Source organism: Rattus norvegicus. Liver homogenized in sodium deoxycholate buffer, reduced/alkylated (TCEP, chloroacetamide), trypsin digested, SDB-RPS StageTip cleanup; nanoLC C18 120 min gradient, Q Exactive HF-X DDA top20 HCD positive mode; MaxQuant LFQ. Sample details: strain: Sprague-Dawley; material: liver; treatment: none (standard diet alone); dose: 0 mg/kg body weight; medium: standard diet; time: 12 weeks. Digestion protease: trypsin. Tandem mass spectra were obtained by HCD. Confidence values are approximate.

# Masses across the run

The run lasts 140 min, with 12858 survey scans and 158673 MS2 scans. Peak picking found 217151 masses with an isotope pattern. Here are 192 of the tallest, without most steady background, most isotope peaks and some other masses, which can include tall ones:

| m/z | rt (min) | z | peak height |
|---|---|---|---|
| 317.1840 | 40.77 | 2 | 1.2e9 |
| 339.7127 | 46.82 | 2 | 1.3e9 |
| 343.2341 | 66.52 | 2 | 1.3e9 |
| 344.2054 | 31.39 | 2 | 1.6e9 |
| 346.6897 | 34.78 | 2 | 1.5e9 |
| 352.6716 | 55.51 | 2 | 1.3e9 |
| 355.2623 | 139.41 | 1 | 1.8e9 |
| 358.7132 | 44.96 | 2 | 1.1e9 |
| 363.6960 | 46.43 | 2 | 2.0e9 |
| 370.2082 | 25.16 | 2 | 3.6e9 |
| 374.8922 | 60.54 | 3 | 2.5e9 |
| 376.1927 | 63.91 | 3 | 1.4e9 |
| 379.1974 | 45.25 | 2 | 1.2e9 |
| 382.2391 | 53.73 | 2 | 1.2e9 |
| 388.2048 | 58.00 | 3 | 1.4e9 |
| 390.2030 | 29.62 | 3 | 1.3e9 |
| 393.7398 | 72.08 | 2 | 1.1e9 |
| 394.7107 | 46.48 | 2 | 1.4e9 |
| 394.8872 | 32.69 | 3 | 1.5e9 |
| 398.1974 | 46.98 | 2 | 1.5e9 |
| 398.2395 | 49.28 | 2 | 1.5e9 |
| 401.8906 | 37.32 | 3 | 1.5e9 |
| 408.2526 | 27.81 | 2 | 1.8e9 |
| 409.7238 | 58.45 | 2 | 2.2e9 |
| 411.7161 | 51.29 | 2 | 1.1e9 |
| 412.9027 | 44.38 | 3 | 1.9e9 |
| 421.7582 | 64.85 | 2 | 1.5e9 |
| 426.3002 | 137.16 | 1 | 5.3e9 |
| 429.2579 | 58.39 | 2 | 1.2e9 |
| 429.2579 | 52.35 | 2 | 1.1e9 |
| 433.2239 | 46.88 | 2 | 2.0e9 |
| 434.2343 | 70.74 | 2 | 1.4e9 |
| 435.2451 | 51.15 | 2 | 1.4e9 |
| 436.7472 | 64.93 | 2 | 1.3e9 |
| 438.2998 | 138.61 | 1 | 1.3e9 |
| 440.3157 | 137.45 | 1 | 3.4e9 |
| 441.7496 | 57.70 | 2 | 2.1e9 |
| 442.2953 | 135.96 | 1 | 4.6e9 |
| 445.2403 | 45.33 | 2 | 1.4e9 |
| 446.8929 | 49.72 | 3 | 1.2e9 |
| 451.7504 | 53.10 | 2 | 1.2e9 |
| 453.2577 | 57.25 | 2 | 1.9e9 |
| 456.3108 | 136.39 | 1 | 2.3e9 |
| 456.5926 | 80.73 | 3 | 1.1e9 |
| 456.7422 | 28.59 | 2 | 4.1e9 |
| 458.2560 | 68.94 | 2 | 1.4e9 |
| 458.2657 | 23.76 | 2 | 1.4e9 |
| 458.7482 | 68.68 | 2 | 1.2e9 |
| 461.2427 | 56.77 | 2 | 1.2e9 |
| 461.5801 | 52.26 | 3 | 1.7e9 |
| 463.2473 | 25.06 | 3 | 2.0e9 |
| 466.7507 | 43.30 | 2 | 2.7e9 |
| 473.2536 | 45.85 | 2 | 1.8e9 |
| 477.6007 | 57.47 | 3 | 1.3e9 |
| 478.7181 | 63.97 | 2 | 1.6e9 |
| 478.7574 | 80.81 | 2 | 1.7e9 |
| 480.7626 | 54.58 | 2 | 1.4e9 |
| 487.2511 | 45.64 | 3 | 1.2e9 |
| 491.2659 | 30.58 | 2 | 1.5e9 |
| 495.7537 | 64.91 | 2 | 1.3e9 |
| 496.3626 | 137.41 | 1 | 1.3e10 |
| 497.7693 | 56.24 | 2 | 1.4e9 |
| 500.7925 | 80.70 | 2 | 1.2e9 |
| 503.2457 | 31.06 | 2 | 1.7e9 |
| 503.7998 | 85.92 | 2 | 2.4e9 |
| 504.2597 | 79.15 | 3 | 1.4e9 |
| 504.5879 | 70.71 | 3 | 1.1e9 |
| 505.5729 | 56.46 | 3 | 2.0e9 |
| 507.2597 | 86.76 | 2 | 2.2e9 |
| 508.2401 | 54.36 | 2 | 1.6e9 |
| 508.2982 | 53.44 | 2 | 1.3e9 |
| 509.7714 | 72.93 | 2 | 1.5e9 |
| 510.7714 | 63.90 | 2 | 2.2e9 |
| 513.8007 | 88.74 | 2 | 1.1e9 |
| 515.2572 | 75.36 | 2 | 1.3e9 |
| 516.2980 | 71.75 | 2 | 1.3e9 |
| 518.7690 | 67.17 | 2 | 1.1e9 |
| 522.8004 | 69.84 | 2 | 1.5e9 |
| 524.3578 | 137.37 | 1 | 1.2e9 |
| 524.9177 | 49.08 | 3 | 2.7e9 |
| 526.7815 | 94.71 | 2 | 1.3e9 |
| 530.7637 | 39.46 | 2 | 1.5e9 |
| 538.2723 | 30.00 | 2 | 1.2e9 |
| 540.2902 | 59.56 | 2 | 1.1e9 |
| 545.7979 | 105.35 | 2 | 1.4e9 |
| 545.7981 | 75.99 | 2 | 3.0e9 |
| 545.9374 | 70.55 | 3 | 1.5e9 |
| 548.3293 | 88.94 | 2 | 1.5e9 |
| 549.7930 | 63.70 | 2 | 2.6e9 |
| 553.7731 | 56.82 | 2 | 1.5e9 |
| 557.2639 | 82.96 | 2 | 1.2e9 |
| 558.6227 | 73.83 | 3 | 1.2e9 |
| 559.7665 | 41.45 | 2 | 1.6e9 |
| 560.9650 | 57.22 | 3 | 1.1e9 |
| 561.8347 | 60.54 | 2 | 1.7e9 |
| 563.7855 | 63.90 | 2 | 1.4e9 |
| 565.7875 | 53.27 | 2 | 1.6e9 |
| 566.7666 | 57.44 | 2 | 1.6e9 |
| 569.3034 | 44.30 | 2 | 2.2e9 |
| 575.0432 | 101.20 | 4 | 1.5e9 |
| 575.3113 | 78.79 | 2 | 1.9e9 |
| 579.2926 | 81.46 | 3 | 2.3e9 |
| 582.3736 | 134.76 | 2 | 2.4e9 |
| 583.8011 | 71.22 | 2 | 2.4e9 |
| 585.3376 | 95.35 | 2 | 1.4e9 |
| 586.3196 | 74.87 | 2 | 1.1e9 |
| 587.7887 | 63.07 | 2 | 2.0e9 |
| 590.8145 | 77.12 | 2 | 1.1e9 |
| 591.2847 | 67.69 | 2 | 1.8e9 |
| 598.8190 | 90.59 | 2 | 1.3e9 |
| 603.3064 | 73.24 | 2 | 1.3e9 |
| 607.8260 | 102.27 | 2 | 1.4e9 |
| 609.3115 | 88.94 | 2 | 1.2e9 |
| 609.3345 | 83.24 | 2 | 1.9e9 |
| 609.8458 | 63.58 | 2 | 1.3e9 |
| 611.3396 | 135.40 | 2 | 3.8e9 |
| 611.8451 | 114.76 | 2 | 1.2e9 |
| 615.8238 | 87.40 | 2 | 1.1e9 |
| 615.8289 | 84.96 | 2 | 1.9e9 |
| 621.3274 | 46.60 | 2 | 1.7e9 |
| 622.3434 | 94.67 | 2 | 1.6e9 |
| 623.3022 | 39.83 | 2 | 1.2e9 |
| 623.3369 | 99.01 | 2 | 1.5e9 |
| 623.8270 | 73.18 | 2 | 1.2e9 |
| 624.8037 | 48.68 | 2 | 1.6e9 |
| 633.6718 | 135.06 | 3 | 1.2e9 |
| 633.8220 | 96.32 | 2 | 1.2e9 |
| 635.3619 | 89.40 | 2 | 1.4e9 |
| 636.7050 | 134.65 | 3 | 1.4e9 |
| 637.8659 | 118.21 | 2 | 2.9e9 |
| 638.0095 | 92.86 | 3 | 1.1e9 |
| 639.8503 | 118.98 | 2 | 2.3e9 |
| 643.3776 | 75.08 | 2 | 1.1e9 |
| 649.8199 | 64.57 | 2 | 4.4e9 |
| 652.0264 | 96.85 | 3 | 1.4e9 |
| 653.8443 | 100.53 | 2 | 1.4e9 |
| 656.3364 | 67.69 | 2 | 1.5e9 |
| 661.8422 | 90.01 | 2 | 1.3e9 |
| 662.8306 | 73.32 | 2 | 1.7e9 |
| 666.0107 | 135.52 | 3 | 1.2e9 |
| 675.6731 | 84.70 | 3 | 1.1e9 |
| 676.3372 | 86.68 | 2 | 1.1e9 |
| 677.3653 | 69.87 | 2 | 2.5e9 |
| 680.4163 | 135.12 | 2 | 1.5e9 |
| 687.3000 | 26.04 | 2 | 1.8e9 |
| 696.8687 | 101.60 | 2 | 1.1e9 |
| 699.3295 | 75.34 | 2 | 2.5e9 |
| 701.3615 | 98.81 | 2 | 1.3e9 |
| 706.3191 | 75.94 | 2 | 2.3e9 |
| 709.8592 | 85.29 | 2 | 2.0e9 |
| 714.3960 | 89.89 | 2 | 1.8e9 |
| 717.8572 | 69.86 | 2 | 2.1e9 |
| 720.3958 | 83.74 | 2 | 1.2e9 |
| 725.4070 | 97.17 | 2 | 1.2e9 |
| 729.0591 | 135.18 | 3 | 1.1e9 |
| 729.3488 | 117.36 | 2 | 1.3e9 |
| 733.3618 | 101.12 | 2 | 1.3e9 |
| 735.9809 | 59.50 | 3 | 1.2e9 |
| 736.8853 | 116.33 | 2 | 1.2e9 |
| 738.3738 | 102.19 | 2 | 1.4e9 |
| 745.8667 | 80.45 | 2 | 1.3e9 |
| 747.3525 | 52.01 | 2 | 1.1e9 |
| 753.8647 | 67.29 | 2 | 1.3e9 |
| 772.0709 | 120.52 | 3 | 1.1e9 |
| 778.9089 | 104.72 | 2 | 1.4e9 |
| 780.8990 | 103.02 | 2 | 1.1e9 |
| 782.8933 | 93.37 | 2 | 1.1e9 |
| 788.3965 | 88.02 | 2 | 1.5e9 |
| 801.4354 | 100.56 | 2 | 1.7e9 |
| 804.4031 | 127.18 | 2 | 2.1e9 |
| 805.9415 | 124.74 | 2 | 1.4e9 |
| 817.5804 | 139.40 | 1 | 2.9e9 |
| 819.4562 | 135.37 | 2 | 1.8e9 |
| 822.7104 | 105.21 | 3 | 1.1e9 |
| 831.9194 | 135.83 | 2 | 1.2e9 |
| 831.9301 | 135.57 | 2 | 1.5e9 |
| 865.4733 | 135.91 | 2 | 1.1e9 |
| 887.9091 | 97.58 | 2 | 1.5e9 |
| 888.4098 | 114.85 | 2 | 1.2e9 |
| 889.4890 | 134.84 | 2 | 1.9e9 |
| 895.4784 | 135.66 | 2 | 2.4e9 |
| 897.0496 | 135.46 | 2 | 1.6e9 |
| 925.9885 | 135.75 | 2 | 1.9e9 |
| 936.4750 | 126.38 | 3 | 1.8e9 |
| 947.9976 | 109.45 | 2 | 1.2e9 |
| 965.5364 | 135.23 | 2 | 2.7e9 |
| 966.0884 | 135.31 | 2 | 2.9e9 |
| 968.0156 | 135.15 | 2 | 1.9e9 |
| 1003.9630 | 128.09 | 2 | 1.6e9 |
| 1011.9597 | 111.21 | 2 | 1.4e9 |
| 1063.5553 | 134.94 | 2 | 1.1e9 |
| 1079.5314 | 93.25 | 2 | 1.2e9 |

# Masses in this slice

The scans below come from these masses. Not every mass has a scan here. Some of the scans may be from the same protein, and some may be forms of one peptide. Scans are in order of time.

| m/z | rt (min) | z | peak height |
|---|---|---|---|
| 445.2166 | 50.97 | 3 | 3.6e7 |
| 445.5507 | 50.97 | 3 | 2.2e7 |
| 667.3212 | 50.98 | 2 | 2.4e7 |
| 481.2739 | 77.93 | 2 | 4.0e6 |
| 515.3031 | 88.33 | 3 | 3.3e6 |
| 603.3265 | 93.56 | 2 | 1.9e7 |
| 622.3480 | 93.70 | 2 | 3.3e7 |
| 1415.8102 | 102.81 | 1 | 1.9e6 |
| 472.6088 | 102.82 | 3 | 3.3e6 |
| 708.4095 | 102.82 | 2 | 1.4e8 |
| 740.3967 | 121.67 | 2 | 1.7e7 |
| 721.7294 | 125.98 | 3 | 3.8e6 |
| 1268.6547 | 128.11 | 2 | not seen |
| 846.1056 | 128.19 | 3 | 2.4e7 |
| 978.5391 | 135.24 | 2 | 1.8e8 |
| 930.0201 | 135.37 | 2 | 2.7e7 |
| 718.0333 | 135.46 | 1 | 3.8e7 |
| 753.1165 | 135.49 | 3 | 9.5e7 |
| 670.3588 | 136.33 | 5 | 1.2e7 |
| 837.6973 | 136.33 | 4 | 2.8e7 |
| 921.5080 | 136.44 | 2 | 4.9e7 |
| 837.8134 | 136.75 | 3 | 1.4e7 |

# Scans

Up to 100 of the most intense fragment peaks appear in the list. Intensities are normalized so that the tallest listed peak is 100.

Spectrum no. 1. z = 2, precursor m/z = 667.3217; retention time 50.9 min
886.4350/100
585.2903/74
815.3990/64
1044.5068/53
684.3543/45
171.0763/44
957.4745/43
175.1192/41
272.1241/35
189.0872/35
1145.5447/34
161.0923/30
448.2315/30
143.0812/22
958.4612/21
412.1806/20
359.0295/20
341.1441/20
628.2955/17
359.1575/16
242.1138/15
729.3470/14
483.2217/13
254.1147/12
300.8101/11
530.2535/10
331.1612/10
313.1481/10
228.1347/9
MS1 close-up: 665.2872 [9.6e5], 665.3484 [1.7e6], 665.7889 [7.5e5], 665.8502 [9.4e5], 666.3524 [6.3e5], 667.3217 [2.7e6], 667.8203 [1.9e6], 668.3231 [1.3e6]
Sequence: STTSAAMVHC(+57.02)LR, firm
Assigned peaks: 175.1192 is y1, 448.2315 is y3, 585.2903 is y4, 684.3543 is y5, 815.3990 is y6, 886.4350 is y7, 957.4745 is y8, 1044.5068 is y9, 1145.5447 is y10, 189.0872 is b2, 171.0763 is b2-H2O, 272.1241 is b3-H2O, 359.1575 is b4-H2O, 161.0923 is a2, 143.0812 is internal AA, 331.1612 is internal TSAA

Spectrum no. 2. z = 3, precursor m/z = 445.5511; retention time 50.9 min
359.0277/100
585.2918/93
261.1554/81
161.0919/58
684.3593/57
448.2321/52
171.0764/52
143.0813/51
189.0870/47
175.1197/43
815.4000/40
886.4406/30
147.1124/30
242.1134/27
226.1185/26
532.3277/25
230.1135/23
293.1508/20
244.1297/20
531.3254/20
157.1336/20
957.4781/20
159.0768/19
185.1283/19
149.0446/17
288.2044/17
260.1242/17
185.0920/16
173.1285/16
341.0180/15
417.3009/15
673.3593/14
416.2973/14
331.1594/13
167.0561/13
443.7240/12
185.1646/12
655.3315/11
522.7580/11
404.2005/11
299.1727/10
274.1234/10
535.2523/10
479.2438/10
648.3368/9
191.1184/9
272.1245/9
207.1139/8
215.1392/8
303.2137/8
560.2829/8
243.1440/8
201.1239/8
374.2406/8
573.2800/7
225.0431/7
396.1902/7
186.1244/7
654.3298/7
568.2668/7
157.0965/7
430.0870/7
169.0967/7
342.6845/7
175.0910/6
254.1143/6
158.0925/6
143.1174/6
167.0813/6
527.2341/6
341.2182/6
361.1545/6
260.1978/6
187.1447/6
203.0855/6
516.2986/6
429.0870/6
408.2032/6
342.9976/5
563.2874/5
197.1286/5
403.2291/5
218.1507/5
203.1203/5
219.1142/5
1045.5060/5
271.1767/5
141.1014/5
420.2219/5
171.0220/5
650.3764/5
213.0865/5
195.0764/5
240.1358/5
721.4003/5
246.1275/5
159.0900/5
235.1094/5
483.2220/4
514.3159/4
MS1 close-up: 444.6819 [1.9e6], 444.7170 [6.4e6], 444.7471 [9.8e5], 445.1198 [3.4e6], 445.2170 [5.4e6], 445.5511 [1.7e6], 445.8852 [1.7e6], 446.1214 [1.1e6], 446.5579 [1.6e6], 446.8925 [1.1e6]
Sequence: STTSAAMVHC(+57.02)LR isolated at M+1, firm
Assigned peaks: 175.1197 is y1, 288.2044 is y2, 448.2321 is y3, 585.2918 is y4, 293.1508 is y4++, 684.3593 is y5, 342.6845 is y5++, 815.4000 is y6, 408.2032 is y6++, 886.4406 is y7, 443.7240 is y7++, 957.4781 is y8, 479.2438 is y8++, 522.7580 is y9++, 573.2800 is y10++, 189.0870 is b2, 158.0925 is y1-NH3, 271.1767 is y2-NH3, 568.2668 is y4-NH3, 171.0764 is b2-H2O, 272.1245 is b3-H2O, 161.0919 is a2, 230.1135 is internal SAA, 242.1134 is internal TSA-H2O, 260.1242 is internal TSA, 274.1234 is internal AAM, 331.1594 is internal TSAA, 361.1545 is internal SAAM

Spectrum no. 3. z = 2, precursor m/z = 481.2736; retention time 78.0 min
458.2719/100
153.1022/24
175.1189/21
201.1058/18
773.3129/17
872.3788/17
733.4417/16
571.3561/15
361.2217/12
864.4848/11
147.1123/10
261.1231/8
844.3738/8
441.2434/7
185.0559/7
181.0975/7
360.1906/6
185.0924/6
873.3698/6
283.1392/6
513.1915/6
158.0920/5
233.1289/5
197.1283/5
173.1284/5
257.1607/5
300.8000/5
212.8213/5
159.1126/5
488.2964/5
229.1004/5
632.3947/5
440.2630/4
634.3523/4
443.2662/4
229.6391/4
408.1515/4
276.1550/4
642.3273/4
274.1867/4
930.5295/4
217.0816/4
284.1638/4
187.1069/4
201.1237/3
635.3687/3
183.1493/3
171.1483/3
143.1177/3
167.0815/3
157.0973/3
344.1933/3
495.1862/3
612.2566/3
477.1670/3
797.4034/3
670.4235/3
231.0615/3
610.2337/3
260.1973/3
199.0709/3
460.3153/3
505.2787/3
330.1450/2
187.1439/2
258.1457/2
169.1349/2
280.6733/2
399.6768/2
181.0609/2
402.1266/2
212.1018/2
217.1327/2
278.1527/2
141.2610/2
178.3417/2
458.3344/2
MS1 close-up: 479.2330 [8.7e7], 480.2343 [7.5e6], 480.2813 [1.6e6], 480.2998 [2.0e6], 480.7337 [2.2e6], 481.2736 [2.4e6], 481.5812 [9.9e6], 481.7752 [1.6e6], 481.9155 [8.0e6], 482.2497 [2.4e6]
Sequence: PMTATSLLK, fair
Assigned peaks: 147.1123 is y1, 260.1973 is y2, 460.3153 is y4, 632.3947 is y6, 733.4417 is y7, 864.4848 is y8, 229.1004 is b2, 330.1450 is b3, 201.1058 is a2

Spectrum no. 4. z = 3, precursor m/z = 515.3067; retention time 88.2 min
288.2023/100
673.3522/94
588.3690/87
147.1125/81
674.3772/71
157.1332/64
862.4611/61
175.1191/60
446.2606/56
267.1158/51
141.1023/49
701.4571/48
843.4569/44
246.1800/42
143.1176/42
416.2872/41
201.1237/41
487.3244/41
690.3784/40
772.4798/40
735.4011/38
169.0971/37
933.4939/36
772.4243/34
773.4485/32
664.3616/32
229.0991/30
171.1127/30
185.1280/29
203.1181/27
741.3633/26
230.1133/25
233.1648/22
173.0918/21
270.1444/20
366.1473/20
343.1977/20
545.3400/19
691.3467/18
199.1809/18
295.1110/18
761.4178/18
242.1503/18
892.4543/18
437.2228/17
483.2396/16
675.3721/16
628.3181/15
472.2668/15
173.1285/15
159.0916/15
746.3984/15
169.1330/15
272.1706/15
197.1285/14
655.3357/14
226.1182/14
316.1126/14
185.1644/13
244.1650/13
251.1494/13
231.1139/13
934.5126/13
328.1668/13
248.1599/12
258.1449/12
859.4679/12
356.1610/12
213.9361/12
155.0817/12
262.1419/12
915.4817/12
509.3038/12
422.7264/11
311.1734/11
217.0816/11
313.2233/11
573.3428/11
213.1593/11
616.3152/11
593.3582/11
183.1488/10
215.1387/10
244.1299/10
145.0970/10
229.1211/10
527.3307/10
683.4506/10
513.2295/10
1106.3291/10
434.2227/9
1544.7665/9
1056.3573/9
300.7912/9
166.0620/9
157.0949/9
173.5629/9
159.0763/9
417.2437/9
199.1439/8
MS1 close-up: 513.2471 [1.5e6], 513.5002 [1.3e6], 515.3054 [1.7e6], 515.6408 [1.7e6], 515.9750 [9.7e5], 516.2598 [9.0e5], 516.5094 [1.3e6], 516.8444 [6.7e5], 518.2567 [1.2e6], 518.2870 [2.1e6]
Sequence: KAISESGVALTAGLVK, firm
Assigned peaks: 147.1125 is y1, 246.1800 is y2, 416.2872 is y4, 487.3244 is y5, 244.1650 is y5++, 588.3690 is y6, 701.4571 is y7, 313.2233 is b3, 673.3522 is b7, 772.4243 is b8, 843.4569 is b9, 683.4506 is y7-H2O, 655.3357 is b7-H2O, 509.3038 is prec-H2O+++, 226.1182 is internal SGV-H2O, 230.1133 is internal TAG, 242.1503 is internal AGL, 244.1299 is internal SGV, 343.1977 is internal LTAG

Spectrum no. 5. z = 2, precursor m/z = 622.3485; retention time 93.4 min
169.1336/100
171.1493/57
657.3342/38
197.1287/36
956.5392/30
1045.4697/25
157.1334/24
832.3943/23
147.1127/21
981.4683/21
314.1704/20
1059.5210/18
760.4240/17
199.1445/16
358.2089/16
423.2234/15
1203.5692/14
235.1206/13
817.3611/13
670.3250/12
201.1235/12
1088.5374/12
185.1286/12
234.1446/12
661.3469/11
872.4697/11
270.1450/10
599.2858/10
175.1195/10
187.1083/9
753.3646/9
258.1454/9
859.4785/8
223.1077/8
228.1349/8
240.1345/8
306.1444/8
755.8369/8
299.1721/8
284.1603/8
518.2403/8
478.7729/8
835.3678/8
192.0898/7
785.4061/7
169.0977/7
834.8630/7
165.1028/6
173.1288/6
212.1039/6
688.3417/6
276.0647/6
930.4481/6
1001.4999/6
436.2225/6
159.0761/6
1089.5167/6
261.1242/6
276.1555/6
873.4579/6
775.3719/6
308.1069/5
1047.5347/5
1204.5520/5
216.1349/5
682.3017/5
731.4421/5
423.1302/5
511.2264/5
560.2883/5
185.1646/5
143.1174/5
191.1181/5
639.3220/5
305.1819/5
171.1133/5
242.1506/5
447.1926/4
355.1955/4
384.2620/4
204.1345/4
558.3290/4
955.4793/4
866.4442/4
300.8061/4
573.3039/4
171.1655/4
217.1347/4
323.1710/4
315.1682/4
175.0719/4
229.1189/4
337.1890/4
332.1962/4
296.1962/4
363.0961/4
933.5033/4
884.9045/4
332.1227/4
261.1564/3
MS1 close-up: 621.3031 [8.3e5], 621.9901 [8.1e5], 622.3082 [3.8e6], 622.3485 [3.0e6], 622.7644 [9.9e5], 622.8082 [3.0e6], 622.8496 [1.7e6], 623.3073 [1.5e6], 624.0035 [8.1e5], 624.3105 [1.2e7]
Sequence: SSLPVVDTLQGK, good
Assigned peaks: 147.1127 is y1, 204.1345 is y2, 332.1962 is y3, 661.3469 is y6, 760.4240 is y7, 859.4785 is y8, 956.5392 is y9, 478.7729 is y9++, 175.0719 is b2, 187.1083 is y2-NH3, 315.1682 is y3-NH3, 270.1450 is b3-H2O

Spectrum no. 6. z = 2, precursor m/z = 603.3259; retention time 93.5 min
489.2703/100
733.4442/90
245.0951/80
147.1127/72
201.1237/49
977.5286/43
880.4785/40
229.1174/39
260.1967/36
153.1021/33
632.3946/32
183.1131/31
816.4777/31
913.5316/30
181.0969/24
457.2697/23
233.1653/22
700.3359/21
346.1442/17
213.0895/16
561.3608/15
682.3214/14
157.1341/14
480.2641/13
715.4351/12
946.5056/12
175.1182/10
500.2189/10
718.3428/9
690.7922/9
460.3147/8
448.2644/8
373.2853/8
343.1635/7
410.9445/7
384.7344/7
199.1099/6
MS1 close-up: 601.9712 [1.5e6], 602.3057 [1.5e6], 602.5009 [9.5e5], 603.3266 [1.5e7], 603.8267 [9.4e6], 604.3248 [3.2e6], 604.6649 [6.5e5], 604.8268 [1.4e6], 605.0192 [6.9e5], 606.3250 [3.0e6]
Sequence: LDPM(+15.99)TATSLLK, firm
Assigned peaks: 147.1127 is y1, 260.1967 is y2, 373.2853 is y3, 460.3147 is y4, 561.3608 is y5, 632.3946 is y6, 733.4442 is y7, 880.4785 is y8, 977.5286 is y9, 489.2703 is y9++, 229.1174 is b2, 715.4351 is y7-H2O, 816.4777 is y8-CH4SO, 913.5316 is y9-CH4SO, 457.2697 is y9-CH4SO++, 480.2641 is y9-H2O++, 201.1237 is a2, 245.0951 is internal PM(+15.99), 346.1442 is internal PM(+15.99)T

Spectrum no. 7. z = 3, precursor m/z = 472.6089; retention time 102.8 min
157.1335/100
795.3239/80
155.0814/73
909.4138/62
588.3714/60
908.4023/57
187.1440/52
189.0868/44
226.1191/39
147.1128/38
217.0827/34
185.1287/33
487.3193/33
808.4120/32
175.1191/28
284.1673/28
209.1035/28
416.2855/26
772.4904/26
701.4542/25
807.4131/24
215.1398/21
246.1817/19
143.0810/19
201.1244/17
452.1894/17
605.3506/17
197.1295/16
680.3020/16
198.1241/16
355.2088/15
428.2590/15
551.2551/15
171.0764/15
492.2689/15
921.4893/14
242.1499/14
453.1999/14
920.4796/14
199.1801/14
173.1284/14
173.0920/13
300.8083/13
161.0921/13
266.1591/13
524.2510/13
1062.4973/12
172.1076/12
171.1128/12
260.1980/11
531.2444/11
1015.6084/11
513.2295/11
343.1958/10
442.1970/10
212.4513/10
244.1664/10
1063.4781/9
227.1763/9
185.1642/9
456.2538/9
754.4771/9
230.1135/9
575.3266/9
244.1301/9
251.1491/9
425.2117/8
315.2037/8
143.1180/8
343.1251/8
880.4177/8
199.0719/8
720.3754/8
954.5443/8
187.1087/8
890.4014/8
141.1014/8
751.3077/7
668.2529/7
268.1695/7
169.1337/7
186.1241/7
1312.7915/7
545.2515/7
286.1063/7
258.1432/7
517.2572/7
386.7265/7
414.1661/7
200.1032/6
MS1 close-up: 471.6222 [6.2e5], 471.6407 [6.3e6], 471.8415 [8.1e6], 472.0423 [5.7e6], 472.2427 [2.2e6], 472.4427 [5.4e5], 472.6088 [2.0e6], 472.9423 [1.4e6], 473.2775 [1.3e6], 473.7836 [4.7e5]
Compared with scan 4, this peptide measures about 128.09 Da lighter. Recurring here: scan 4's y1, y2, y4, y5, y5++, y6 and y7. Moved by the same mass: scan 4's b3 to 185.1287 (b2 here), b7 to 545.2515 (b6 here).
Sequence: AISESGVALTAGLVK, firm
Assigned peaks: 147.1128 is y1, 246.1817 is y2, 416.2855 is y4, 487.3193 is y5, 244.1664 is y5++, 588.3714 is y6, 701.4542 is y7, 772.4904 is y8, 1015.6084 is y11, 185.1287 is b2, 545.2515 is b6, 754.4771 is y8-H2O, 157.1335 is a2, 517.2572 is a6, 226.1191 is internal SGV-H2O, 230.1135 is internal TAG, 242.1499 is internal AGL, 244.1301 is internal SGV, 343.1958 is internal LTAG

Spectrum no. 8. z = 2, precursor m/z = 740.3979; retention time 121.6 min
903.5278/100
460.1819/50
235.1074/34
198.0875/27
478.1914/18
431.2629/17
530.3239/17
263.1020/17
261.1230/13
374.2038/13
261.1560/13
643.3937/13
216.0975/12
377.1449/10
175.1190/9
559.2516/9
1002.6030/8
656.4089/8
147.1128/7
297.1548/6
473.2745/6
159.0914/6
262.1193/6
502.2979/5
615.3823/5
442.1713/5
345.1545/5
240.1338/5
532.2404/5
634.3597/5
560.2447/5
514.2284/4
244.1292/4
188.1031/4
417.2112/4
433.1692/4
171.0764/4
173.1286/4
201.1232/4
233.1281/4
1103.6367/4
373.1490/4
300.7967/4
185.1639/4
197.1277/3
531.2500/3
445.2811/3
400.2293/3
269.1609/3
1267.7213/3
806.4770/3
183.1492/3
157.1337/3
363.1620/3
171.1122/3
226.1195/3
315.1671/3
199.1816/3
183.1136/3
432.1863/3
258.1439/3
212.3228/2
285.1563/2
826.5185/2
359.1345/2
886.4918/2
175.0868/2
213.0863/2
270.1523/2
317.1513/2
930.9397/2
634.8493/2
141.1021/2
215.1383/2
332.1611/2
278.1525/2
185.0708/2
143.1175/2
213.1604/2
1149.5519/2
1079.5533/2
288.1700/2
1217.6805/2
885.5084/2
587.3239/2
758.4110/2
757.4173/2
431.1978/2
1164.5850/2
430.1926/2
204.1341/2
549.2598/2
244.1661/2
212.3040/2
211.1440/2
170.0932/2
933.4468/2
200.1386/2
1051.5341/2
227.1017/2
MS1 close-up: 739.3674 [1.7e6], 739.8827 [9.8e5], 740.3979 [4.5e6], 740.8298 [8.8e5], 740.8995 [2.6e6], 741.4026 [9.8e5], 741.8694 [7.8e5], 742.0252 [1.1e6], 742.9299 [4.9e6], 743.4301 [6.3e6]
Sequence: DFNTVPYIVGINK, firm
Assigned peaks: 147.1128 is y1, 261.1560 is y2, 431.2629 is y4, 530.3239 is y5, 806.4770 is y7, 903.5278 is y8, 1002.6030 is y9, 1103.6367 is y10, 1217.6805 is y11, 263.1020 is b2, 377.1449 is b3, 478.1914 is b4, 244.1292 is y2-NH3, 886.4918 is y8-NH3, 359.1345 is b3-H2O, 460.1819 is b4-H2O, 559.2516 is b5-H2O, 933.4468 is b8-NH3, 235.1074 is a2, 143.1175 is internal GI-CO, 171.1122 is internal GI, 173.1286 is internal TV-CO, 183.1136 is internal TV-H2O, 185.1639 is internal IV-CO, 188.1031 is internal NT-CO, 197.1277 is internal VP, 198.0875 is internal NT-H2O, 201.1232 is internal TV, 213.1604 is internal IV, 216.0975 is internal NT, 233.1281 is internal PY-CO, 261.1230 is internal PY, 262.1193 is internal FN, 285.1563 is internal GIN, 297.1548 is internal NTV-H2O, 315.1671 is internal NTV, 374.2038 is internal PYI, 473.2745 is internal VPYI

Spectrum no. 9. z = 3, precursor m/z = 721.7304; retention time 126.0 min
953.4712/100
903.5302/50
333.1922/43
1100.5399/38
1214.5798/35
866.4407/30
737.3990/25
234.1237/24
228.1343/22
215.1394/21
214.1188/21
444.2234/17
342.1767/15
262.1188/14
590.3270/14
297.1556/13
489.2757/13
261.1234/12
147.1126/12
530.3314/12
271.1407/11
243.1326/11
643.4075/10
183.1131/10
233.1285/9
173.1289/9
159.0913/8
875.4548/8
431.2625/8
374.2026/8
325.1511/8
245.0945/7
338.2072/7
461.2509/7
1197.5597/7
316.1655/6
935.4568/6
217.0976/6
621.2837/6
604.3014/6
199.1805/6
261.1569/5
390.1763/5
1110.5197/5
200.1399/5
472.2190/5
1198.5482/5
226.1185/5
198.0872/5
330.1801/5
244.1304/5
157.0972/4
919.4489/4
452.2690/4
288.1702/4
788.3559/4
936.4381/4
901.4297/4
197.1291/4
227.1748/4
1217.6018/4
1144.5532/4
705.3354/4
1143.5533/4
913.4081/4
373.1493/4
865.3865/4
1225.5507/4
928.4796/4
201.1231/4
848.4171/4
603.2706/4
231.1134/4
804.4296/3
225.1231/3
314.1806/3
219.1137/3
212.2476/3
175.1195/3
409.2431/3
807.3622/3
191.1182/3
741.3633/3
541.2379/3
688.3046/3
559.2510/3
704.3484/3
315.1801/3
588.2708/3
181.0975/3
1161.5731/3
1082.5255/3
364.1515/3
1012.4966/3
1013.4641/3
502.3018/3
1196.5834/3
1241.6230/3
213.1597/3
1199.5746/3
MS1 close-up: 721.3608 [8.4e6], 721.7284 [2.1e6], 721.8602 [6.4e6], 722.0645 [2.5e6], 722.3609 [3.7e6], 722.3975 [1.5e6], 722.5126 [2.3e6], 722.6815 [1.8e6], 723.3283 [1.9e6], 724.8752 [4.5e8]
Compared with scan 8, the neutral mass is about 683.39 Da heavier. Shared peaks include scan 8's y1, y2, y4, y5 and y8. Shifted by that mass: scan 8's b4 to 1161.5731 (b10 here).
Sequence: EILAEKDFNTVPYIVGINK, firm
Assigned peaks: 147.1126 is y1, 261.1569 is y2, 431.2625 is y4, 530.3314 is y5, 643.4075 is y6, 903.5302 is y8, 452.2690 is y8++, 804.4296 is y14++, 243.1326 is b2, 1161.5731 is b10, 244.1304 is y2-NH3, 225.1231 is b2-H2O, 338.2072 is b3-H2O, 409.2431 is b4-H2O, 928.4796 is b8-H2O, 1143.5533 is b10-H2O, 1144.5532 is b10-NH3, 215.1394 is a2

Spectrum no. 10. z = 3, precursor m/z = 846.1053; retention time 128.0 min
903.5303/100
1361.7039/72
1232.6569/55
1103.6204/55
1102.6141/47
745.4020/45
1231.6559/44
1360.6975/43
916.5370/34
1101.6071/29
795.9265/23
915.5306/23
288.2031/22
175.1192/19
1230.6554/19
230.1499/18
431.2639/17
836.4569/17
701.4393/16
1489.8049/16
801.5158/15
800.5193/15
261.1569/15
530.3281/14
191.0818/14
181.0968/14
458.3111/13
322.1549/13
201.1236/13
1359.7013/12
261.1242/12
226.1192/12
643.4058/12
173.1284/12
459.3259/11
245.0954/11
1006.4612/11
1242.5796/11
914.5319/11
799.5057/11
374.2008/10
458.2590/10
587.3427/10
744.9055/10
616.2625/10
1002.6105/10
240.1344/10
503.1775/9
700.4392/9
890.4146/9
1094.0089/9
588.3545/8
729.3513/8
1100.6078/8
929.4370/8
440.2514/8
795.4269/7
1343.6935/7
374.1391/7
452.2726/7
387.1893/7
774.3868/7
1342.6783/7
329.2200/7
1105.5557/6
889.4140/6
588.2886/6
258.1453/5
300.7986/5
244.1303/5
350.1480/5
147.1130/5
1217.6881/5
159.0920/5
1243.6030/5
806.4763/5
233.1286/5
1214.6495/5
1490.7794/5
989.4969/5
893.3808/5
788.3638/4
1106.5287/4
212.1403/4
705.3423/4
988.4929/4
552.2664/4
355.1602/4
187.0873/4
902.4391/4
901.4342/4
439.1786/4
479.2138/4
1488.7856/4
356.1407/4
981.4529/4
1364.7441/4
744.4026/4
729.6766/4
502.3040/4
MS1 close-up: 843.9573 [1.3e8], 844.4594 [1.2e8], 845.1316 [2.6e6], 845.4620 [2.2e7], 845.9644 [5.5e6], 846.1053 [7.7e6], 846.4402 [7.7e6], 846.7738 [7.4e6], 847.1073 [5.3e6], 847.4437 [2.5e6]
Compared with scan 9, this peptide measures about 373.12 Da heavier. Shared peaks include scan 9's y1, y2, y4, y5, y6, y8 and y8++. Shifted by that mass: that scan's b2 to 616.2625 (b5 here).
Sequence: M(+15.99)PEEILAEKDFNTVPYIVGINK, firm
Assigned peaks: 147.1130 is y1, 261.1569 is y2, 431.2639 is y4, 530.3281 is y5, 643.4058 is y6, 806.4763 is y7, 903.5303 is y8, 452.2726 is y8++, 1002.6105 is y9, 1217.6881 is y11, 1364.7441 is y12, 245.0954 is b2, 374.1391 is b3, 503.1775 is b4, 616.2625 is b5, 729.3513 is b6, 929.4370 is b8, 244.1303 is y2-NH3, 795.4269 is y14-H2O++, 795.9265 is y14-NH3++, 181.0968 is b2-CH4SO, 552.2664 is b5-CH4SO, 901.4342 is a8, 902.4391 is a8 isotope

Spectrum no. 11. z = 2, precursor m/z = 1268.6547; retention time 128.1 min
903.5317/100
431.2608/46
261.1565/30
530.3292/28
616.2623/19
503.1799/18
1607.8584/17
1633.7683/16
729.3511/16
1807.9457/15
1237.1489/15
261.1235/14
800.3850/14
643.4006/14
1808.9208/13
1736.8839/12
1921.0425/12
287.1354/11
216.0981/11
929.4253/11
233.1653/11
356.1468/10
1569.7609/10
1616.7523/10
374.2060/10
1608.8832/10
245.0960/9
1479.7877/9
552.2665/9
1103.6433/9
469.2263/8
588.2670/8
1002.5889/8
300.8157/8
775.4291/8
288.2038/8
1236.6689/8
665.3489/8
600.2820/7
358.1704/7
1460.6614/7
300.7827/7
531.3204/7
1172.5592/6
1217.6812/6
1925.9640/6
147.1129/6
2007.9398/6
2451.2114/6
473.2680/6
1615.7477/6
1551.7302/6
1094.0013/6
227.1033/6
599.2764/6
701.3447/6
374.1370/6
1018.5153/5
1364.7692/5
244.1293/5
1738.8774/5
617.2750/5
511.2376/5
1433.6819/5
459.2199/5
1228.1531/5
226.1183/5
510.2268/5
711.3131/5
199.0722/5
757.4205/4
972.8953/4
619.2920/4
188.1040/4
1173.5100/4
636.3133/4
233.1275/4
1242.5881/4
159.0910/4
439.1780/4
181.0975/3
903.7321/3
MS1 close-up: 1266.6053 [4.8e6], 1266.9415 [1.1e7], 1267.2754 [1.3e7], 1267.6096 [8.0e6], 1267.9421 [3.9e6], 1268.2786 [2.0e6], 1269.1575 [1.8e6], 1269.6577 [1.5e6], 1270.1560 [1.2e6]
Same neutral mass as scan 10, in a different charge state and at about the same time. The peaks in common include that scan's y1, y2, y4, y5, y8, y9, y11 and y12.
Sequence: M(+15.99)PEEILAEKDFNTVPYIVGINK, firm
Assigned peaks: 147.1129 is y1, 261.1565 is y2, 431.2608 is y4, 530.3292 is y5, 903.5317 is y8, 1002.5889 is y9, 1103.6433 is y10, 1217.6812 is y11, 1364.7692 is y12, 1479.7877 is y13, 1607.8584 is y14, 1807.9457 is y16, 1921.0425 is y17, 245.0960 is b2, 374.1370 is b3, 503.1799 is b4, 616.2623 is b5, 729.3511 is b6, 800.3850 is b7, 929.4253 is b8, 1172.5592 is b10, 1433.6819 is b12, 1633.7683 is b14, 244.1293 is y2-NH3, 181.0975 is b2-CH4SO, 552.2665 is b5-CH4SO, 665.3489 is b6-CH4SO, 1615.7477 is b14-H2O, 1616.7523 is b14-NH3, 588.2670 is a5, 188.1040 is internal NT-CO, 216.0981 is internal NT, 227.1033 is internal PE, 233.1275 is internal PY-CO, 261.1235 is internal PY, 356.1468 is internal PEE, 374.2060 is internal PYI, 469.2263 is internal PEEI

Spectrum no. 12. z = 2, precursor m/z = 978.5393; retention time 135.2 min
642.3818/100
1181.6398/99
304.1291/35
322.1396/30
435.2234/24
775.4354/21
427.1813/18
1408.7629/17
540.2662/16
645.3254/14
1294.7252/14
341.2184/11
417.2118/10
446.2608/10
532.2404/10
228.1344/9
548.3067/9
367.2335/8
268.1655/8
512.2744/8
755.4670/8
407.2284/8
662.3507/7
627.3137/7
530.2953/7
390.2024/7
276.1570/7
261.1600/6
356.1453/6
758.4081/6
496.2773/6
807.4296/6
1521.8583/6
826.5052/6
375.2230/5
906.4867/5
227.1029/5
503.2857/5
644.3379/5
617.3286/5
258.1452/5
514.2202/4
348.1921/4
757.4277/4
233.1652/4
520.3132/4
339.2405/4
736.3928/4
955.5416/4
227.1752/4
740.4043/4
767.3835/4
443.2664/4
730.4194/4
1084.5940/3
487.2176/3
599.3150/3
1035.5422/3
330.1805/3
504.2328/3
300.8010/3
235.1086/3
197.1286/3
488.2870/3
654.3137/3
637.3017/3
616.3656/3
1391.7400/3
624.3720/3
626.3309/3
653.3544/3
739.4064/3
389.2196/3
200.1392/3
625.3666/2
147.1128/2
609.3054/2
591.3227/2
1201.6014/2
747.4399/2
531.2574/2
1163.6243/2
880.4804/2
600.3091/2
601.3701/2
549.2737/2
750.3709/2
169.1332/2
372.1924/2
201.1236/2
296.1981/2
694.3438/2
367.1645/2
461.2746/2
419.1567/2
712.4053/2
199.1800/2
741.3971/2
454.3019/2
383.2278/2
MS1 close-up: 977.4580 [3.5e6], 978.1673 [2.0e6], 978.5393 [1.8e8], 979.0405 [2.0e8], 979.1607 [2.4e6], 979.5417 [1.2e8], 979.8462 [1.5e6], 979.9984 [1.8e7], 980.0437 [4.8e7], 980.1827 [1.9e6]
Sequence: SSFLLNLPEEAIPVAVEK, firm
Assigned peaks: 147.1128 is y1, 276.1570 is y2, 375.2230 is y3, 446.2608 is y4, 642.3818 is y6, 755.4670 is y7, 826.5052 is y8, 955.5416 is y9, 1084.5940 is y10, 1181.6398 is y11, 591.3227 is y11++, 1294.7252 is y12, 1408.7629 is y13, 1521.8583 is y14, 322.1396 is b3, 435.2234 is b4, 548.3067 is b5, 662.3507 is b6, 775.4354 is b7, 1201.6014 is b11, 258.1452 is y2-H2O, 624.3720 is y6-H2O, 1163.6243 is y11-H2O, 1391.7400 is y13-NH3, 304.1291 is b3-H2O, 417.2118 is b4-H2O, 530.2953 is b5-H2O, 644.3379 is b6-H2O, 645.3254 is b6-NH3, 757.4277 is b7-H2O, 758.4081 is b7-NH3, 407.2284 is a4, 520.3132 is a5, 747.4399 is a7, 169.1332 is internal PV-CO, 197.1286 is internal PV, 199.1800 is internal LL-CO, 200.1392 is internal LN-CO, 227.1029 is internal PE, 227.1752 is internal LL, 228.1344 is internal LN, 233.1652 is internal FL-CO, 235.1086 is internal SF, 261.1600 is internal FL, 268.1655 is internal PVA, 330.1805 is internal SFL-H2O, 341.2184 is internal LLN, 348.1921 is internal SFL, 356.1453 is internal PEE, 367.2335 is internal PVAV, 427.1813 is internal PEEA, 454.3019 is internal LLNL, 461.2746 is internal SFLL, 488.2870 is internal FLLN, 496.2773 is internal PVAVE, 540.2662 is internal PEEAI

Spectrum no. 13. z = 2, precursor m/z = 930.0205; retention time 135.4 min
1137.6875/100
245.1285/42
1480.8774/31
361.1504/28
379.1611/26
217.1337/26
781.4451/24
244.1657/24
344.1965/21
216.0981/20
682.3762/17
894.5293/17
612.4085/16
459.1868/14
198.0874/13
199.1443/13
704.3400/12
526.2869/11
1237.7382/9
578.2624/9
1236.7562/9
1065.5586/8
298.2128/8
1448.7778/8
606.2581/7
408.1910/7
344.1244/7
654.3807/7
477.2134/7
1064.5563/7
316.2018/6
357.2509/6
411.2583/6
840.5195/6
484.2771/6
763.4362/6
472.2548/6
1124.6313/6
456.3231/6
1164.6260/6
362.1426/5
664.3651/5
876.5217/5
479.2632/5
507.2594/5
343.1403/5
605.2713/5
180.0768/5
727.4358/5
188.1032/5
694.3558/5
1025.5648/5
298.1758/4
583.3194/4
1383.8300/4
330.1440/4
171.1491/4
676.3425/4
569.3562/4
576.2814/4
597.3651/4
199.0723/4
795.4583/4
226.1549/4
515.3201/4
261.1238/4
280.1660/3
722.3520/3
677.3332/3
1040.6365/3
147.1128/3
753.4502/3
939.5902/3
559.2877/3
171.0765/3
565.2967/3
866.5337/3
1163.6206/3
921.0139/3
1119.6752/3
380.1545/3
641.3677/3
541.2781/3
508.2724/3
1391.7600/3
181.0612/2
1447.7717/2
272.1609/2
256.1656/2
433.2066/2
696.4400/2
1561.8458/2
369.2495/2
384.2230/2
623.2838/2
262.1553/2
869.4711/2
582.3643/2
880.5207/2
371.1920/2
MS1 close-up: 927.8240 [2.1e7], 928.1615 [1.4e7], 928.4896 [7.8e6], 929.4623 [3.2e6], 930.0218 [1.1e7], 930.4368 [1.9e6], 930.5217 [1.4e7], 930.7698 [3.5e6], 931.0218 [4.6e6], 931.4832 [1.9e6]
Sequence: QSYPFVPTVLDGVVLPK, firm
Assigned peaks: 147.1128 is y1, 244.1657 is y2, 357.2509 is y3, 456.3231 is y4, 612.4085 is y6, 727.4358 is y7, 840.5195 is y8, 939.5902 is y9, 1040.6365 is y10, 1137.6875 is y11, 1236.7562 is y12, 1383.8300 is y13, 1480.8774 is y14, 216.0981 is b2, 379.1611 is b3, 623.2838 is b5, 722.3520 is b6, 226.1549 is y2-H2O, 1119.6752 is y11-H2O, 198.0874 is b2-H2O, 199.0723 is b2-NH3, 361.1504 is b3-H2O, 459.1868 is b4-NH3, 605.2713 is b5-H2O, 606.2581 is b5-NH3, 704.3400 is b6-H2O, 188.1032 is a2, 694.3558 is a6, 921.0139 is prec-H2O++, 171.1491 is internal VV-CO, 199.1443 is internal VV, 217.1337 is internal PF-CO, 245.1285 is internal PF, 256.1656 is internal GVV, 261.1238 is internal YP, 280.1660 is internal VPT-H2O, 298.1758 is internal VPT, 344.1965 is internal PFV, 369.2495 is internal GVVL, 371.1920 is internal DGVV, 408.1910 is internal YPF, 411.2583 is internal PTVL, 507.2594 is internal YPFV, 526.2869 is internal PTVLD, 641.3677 is internal PFVPTV

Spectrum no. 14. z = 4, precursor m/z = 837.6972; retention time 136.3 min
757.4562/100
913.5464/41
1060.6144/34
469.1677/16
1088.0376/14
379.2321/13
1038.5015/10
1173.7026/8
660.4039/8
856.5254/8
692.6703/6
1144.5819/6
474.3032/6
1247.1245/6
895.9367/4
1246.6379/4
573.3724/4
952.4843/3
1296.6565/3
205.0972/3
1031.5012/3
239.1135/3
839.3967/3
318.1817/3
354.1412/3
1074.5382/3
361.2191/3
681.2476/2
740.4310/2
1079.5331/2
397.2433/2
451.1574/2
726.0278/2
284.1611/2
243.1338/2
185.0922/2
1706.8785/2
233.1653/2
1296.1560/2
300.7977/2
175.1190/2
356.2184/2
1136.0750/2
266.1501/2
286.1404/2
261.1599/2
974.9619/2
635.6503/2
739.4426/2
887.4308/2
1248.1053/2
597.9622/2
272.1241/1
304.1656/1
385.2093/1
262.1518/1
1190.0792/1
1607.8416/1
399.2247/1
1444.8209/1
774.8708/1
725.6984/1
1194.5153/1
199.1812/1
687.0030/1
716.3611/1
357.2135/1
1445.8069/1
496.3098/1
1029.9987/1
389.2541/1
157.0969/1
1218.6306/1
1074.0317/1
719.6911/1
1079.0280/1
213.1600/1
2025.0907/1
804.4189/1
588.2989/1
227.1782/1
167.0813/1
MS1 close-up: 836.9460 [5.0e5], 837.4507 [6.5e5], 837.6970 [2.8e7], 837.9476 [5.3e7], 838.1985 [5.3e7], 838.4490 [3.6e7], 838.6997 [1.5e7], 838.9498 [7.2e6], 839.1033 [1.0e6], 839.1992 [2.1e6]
Sequence: HTDDPDRNKDQLLELIGDVIFGVPSVIVSR, firm
Assigned peaks: 175.1190 is y1, 262.1518 is y2, 361.2191 is y3, 474.3032 is y4, 573.3724 is y5, 660.4039 is y6, 757.4562 is y7, 379.2321 is y7++, 856.5254 is y8, 913.5464 is y9, 1060.6144 is y10, 1173.7026 is y11, 1444.8209 is y14, 239.1135 is b2, 354.1412 is b3, 469.1677 is b4, 681.2476 is b6, 1194.5153 is b10, 774.8708 is b13++, 839.3967 is b14++, 895.9367 is b15++, 952.4843 is b16++, 1038.5015 is b18++, 692.6703 is b18+++, 1088.0376 is b19++, 725.6984 is b19+++, 1144.5819 is b20++, 1296.1560 is b23++, 739.4426 is y7-H2O, 740.4310 is y7-NH3, 451.1574 is b4-H2O, 887.4308 is b15-NH3++, 1029.9987 is b18-NH3++, 1079.0280 is b19-H2O++, 1079.5331 is b19-NH3++, 1136.0750 is b20-NH3++, 157.0969 is internal GV, 167.0813 is internal PS-H2O, 185.0922 is internal PS, 205.0972 is internal FG, 213.1600 is internal VI, 233.1653 is internal IF-CO, 243.1338 is internal LE, 261.1599 is internal IF, 266.1501 is internal VPS-H2O, 272.1241 is internal GDV, 284.1611 is internal VPS, 286.1404 is internal IGD, 304.1656 is internal FGV, 318.1817 is internal IFG, 356.2184 is internal LLE, 385.2093 is internal IGDV, 397.2433 is internal PSVI, 399.2247 is internal LIGD, 496.3098 is internal PSVIV, 726.0278 is b19+++ isotope, 1296.6565 is b23++ isotope

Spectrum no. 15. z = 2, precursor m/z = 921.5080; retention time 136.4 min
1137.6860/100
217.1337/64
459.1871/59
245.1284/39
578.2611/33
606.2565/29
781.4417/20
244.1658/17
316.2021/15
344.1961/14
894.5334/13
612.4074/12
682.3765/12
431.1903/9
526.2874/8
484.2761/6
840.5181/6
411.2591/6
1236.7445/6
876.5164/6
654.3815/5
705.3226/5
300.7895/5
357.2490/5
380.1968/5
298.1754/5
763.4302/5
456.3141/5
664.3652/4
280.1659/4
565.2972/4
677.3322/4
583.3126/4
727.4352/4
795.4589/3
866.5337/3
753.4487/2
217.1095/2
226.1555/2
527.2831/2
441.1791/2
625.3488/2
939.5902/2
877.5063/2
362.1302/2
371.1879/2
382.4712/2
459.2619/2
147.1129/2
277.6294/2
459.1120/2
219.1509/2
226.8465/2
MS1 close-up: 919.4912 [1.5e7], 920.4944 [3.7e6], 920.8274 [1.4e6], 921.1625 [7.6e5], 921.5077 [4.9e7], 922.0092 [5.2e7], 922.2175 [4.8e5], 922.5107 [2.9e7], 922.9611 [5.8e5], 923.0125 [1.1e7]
Compared with scan 13, this peptide measures about 17.02 Da lighter. Recurring here: scan 13's y3, y4, y6, y7, y8, y9, y11 and y12. Moved by the same mass: scan 13's b3 to 362.1302, b5 to 606.2565, b6 to 705.3226.
Sequence: (-17.03)-QSYPFVPTVLDGVVLPK, firm
Assigned peaks: 147.1129 is y1, 244.1658 is y2, 357.2490 is y3, 456.3141 is y4, 612.4074 is y6, 727.4352 is y7, 840.5181 is y8, 939.5902 is y9, 1137.6860 is y11, 1236.7445 is y12, 362.1302 is b3, 459.1871 is b4, 606.2565 is b5, 705.3226 is b6, 226.1555 is y2-H2O, 441.1791 is b4-H2O, 431.1903 is a4, 578.2611 is a5, 677.3322 is a6, 217.1337 is internal PF-CO, 245.1284 is internal PF, 280.1659 is internal VPT-H2O, 298.1754 is internal VPT, 344.1961 is internal PFV, 411.2591 is internal PTVL, 526.2874 is internal PTVLD

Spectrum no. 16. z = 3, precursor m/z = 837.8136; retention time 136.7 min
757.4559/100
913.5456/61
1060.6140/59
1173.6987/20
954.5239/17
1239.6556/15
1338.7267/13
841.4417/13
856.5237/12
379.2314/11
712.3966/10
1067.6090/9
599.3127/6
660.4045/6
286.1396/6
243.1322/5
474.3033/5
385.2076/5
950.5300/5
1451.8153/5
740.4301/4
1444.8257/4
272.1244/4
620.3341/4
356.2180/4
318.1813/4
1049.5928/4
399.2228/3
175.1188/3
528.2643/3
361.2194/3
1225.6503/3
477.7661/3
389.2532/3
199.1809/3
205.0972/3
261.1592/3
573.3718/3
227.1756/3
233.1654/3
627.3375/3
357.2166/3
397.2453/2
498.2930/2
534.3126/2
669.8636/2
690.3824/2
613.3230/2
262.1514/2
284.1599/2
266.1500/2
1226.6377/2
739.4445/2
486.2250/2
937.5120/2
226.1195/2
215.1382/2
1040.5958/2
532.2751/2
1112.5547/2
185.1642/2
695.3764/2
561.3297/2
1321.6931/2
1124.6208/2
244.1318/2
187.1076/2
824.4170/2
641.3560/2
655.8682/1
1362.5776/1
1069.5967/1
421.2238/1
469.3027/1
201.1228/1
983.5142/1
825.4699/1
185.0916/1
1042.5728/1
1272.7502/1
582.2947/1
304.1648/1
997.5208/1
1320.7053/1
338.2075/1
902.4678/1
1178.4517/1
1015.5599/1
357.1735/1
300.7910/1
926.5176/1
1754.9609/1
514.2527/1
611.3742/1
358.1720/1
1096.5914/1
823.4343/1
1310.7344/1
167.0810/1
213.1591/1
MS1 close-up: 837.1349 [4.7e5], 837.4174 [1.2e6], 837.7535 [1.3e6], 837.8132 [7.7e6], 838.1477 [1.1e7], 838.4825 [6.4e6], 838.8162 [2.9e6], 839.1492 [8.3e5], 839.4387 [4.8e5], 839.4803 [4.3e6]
Against scan 14, the neutral mass is about 836.34 Da lighter. Shared peaks include scan 14's y6, y7, y7++, y8, y9, y10, y11 and y14. Shifted by that mass, divided by the ion's charge: that scan's b10 to 358.1720 (b3 here), b14++ to 421.2238 (b7++ here), b15++ to 477.7661 (b8++ here), b16++ to 534.3126 (b9++ here), b18++ to 620.3341 (b11++ here).
Sequence: NKDQLLELIGDVIFGVPSVIVSR, firm
Assigned peaks: 175.1188 is y1, 262.1514 is y2, 361.2194 is y3, 474.3033 is y4, 573.3718 is y5, 660.4045 is y6, 757.4559 is y7, 379.2314 is y7++, 856.5237 is y8, 913.5456 is y9, 1060.6140 is y10, 1173.6987 is y11, 1444.8257 is y14, 358.1720 is b3, 486.2250 is b4, 599.3127 is b5, 712.3966 is b6, 841.4417 is b7, 421.2238 is b7++, 954.5239 is b8, 477.7661 is b8++, 1067.6090 is b9, 534.3126 is b9++, 1124.6208 is b10, 1239.6556 is b11, 620.3341 is b11++, 1338.7267 is b12, 669.8636 is b12++, 1451.8153 is b13, 1754.9609 is b16, 926.5176 is b17++, 739.4445 is y7-H2O, 740.4301 is y7-NH3, 226.1195 is b2-NH3, 695.3764 is b6-NH3, 823.4343 is b7-H2O, 824.4170 is b7-NH3, 1049.5928 is b9-H2O, 1320.7053 is b12-H2O, 1321.6931 is b12-NH3, 1310.7344 is a12, 167.0810 is internal PS-H2O, 185.0916 is internal PS, 185.1642 is internal VI-CO, 187.1076 is internal SV, 199.1809 is internal LL-CO, 205.0972 is internal FG, 213.1591 is internal VI, 215.1382 is internal LE-CO, 227.1756 is internal LL, 233.1654 is internal IF-CO, 243.1322 is internal LE, 261.1592 is internal IF, 266.1500 is internal VPS-H2O, 272.1244 is internal GDV, 284.1599 is internal VPS, 286.1396 is internal IGD, 304.1648 is internal FGV, 318.1813 is internal IFG, 338.2075 is internal LLE-H2O, 356.2180 is internal LLE, 385.2076 is internal IGDV, 397.2453 is internal PSVI, 399.2228 is internal LIGD, 469.3027 is internal LLEL
Looks chimeric with: EDEDDKTVMDLAVVLFETATLR, charge 3, m/z 837.42; its peaks: 389.2532 is y3, 690.3824 is y6, 950.5300 is y8, 1178.4517 is b10, 1362.5776 is b12

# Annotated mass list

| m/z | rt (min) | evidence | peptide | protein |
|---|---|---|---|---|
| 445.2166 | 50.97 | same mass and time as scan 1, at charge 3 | STTSAAMVHC(+57.02)LR | a variant or close relative of Ces1e |
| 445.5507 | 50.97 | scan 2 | STTSAAMVHC(+57.02)LR isolated at M+1 | a variant or close relative of Ces1e |
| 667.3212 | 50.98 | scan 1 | STTSAAMVHC(+57.02)LR | a variant or close relative of Ces1e |
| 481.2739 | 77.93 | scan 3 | PMTATSLLK (uncertain) | Ces1e, if the peptide is right |
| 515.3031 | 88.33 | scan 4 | KAISESGVALTAGLVK | Ces1e |
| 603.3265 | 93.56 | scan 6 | LDPM(+15.99)TATSLLK | Ces1e |
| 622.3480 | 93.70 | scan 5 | SSLPVVDTLQGK | Ces1e |
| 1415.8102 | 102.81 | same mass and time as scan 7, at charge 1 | AISESGVALTAGLVK | Ces1e |
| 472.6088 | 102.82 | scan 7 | AISESGVALTAGLVK | Ces1e |
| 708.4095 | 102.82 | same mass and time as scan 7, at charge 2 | AISESGVALTAGLVK | Ces1e |
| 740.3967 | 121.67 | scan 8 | DFNTVPYIVGINK | Ces1e |
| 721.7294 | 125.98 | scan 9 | EILAEKDFNTVPYIVGINK | Ces1e |
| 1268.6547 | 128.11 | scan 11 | M(+15.99)PEEILAEKDFNTVPYIVGINK | Ces1e |
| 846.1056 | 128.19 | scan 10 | M(+15.99)PEEILAEKDFNTVPYIVGINK | Ces1e |
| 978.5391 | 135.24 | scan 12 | SSFLLNLPEEAIPVAVEK | Ces1e |
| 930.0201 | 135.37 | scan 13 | QSYPFVPTVLDGVVLPK | Ces1e |
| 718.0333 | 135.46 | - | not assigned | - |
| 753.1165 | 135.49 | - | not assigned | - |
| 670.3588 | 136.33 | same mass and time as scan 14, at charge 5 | HTDDPDRNKDQLLELIGDVIFGVPSVIVSR | Ces1e |
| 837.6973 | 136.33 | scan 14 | HTDDPDRNKDQLLELIGDVIFGVPSVIVSR | Ces1e |
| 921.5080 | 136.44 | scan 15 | (-17.03)-QSYPFVPTVLDGVVLPK | Ces1e |
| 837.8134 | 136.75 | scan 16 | NKDQLLELIGDVIFGVPSVIVSR | Ces1e |

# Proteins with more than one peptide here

- Scans 1, 2, 4, 5, 6, 7, 8, 9, 10, 11, 12, 13, 14, 15 and 16: 12 peptides of Carboxylesterase 1E (Ces1e, Q63108) or of its close relatives. Scan 3 may belong here too.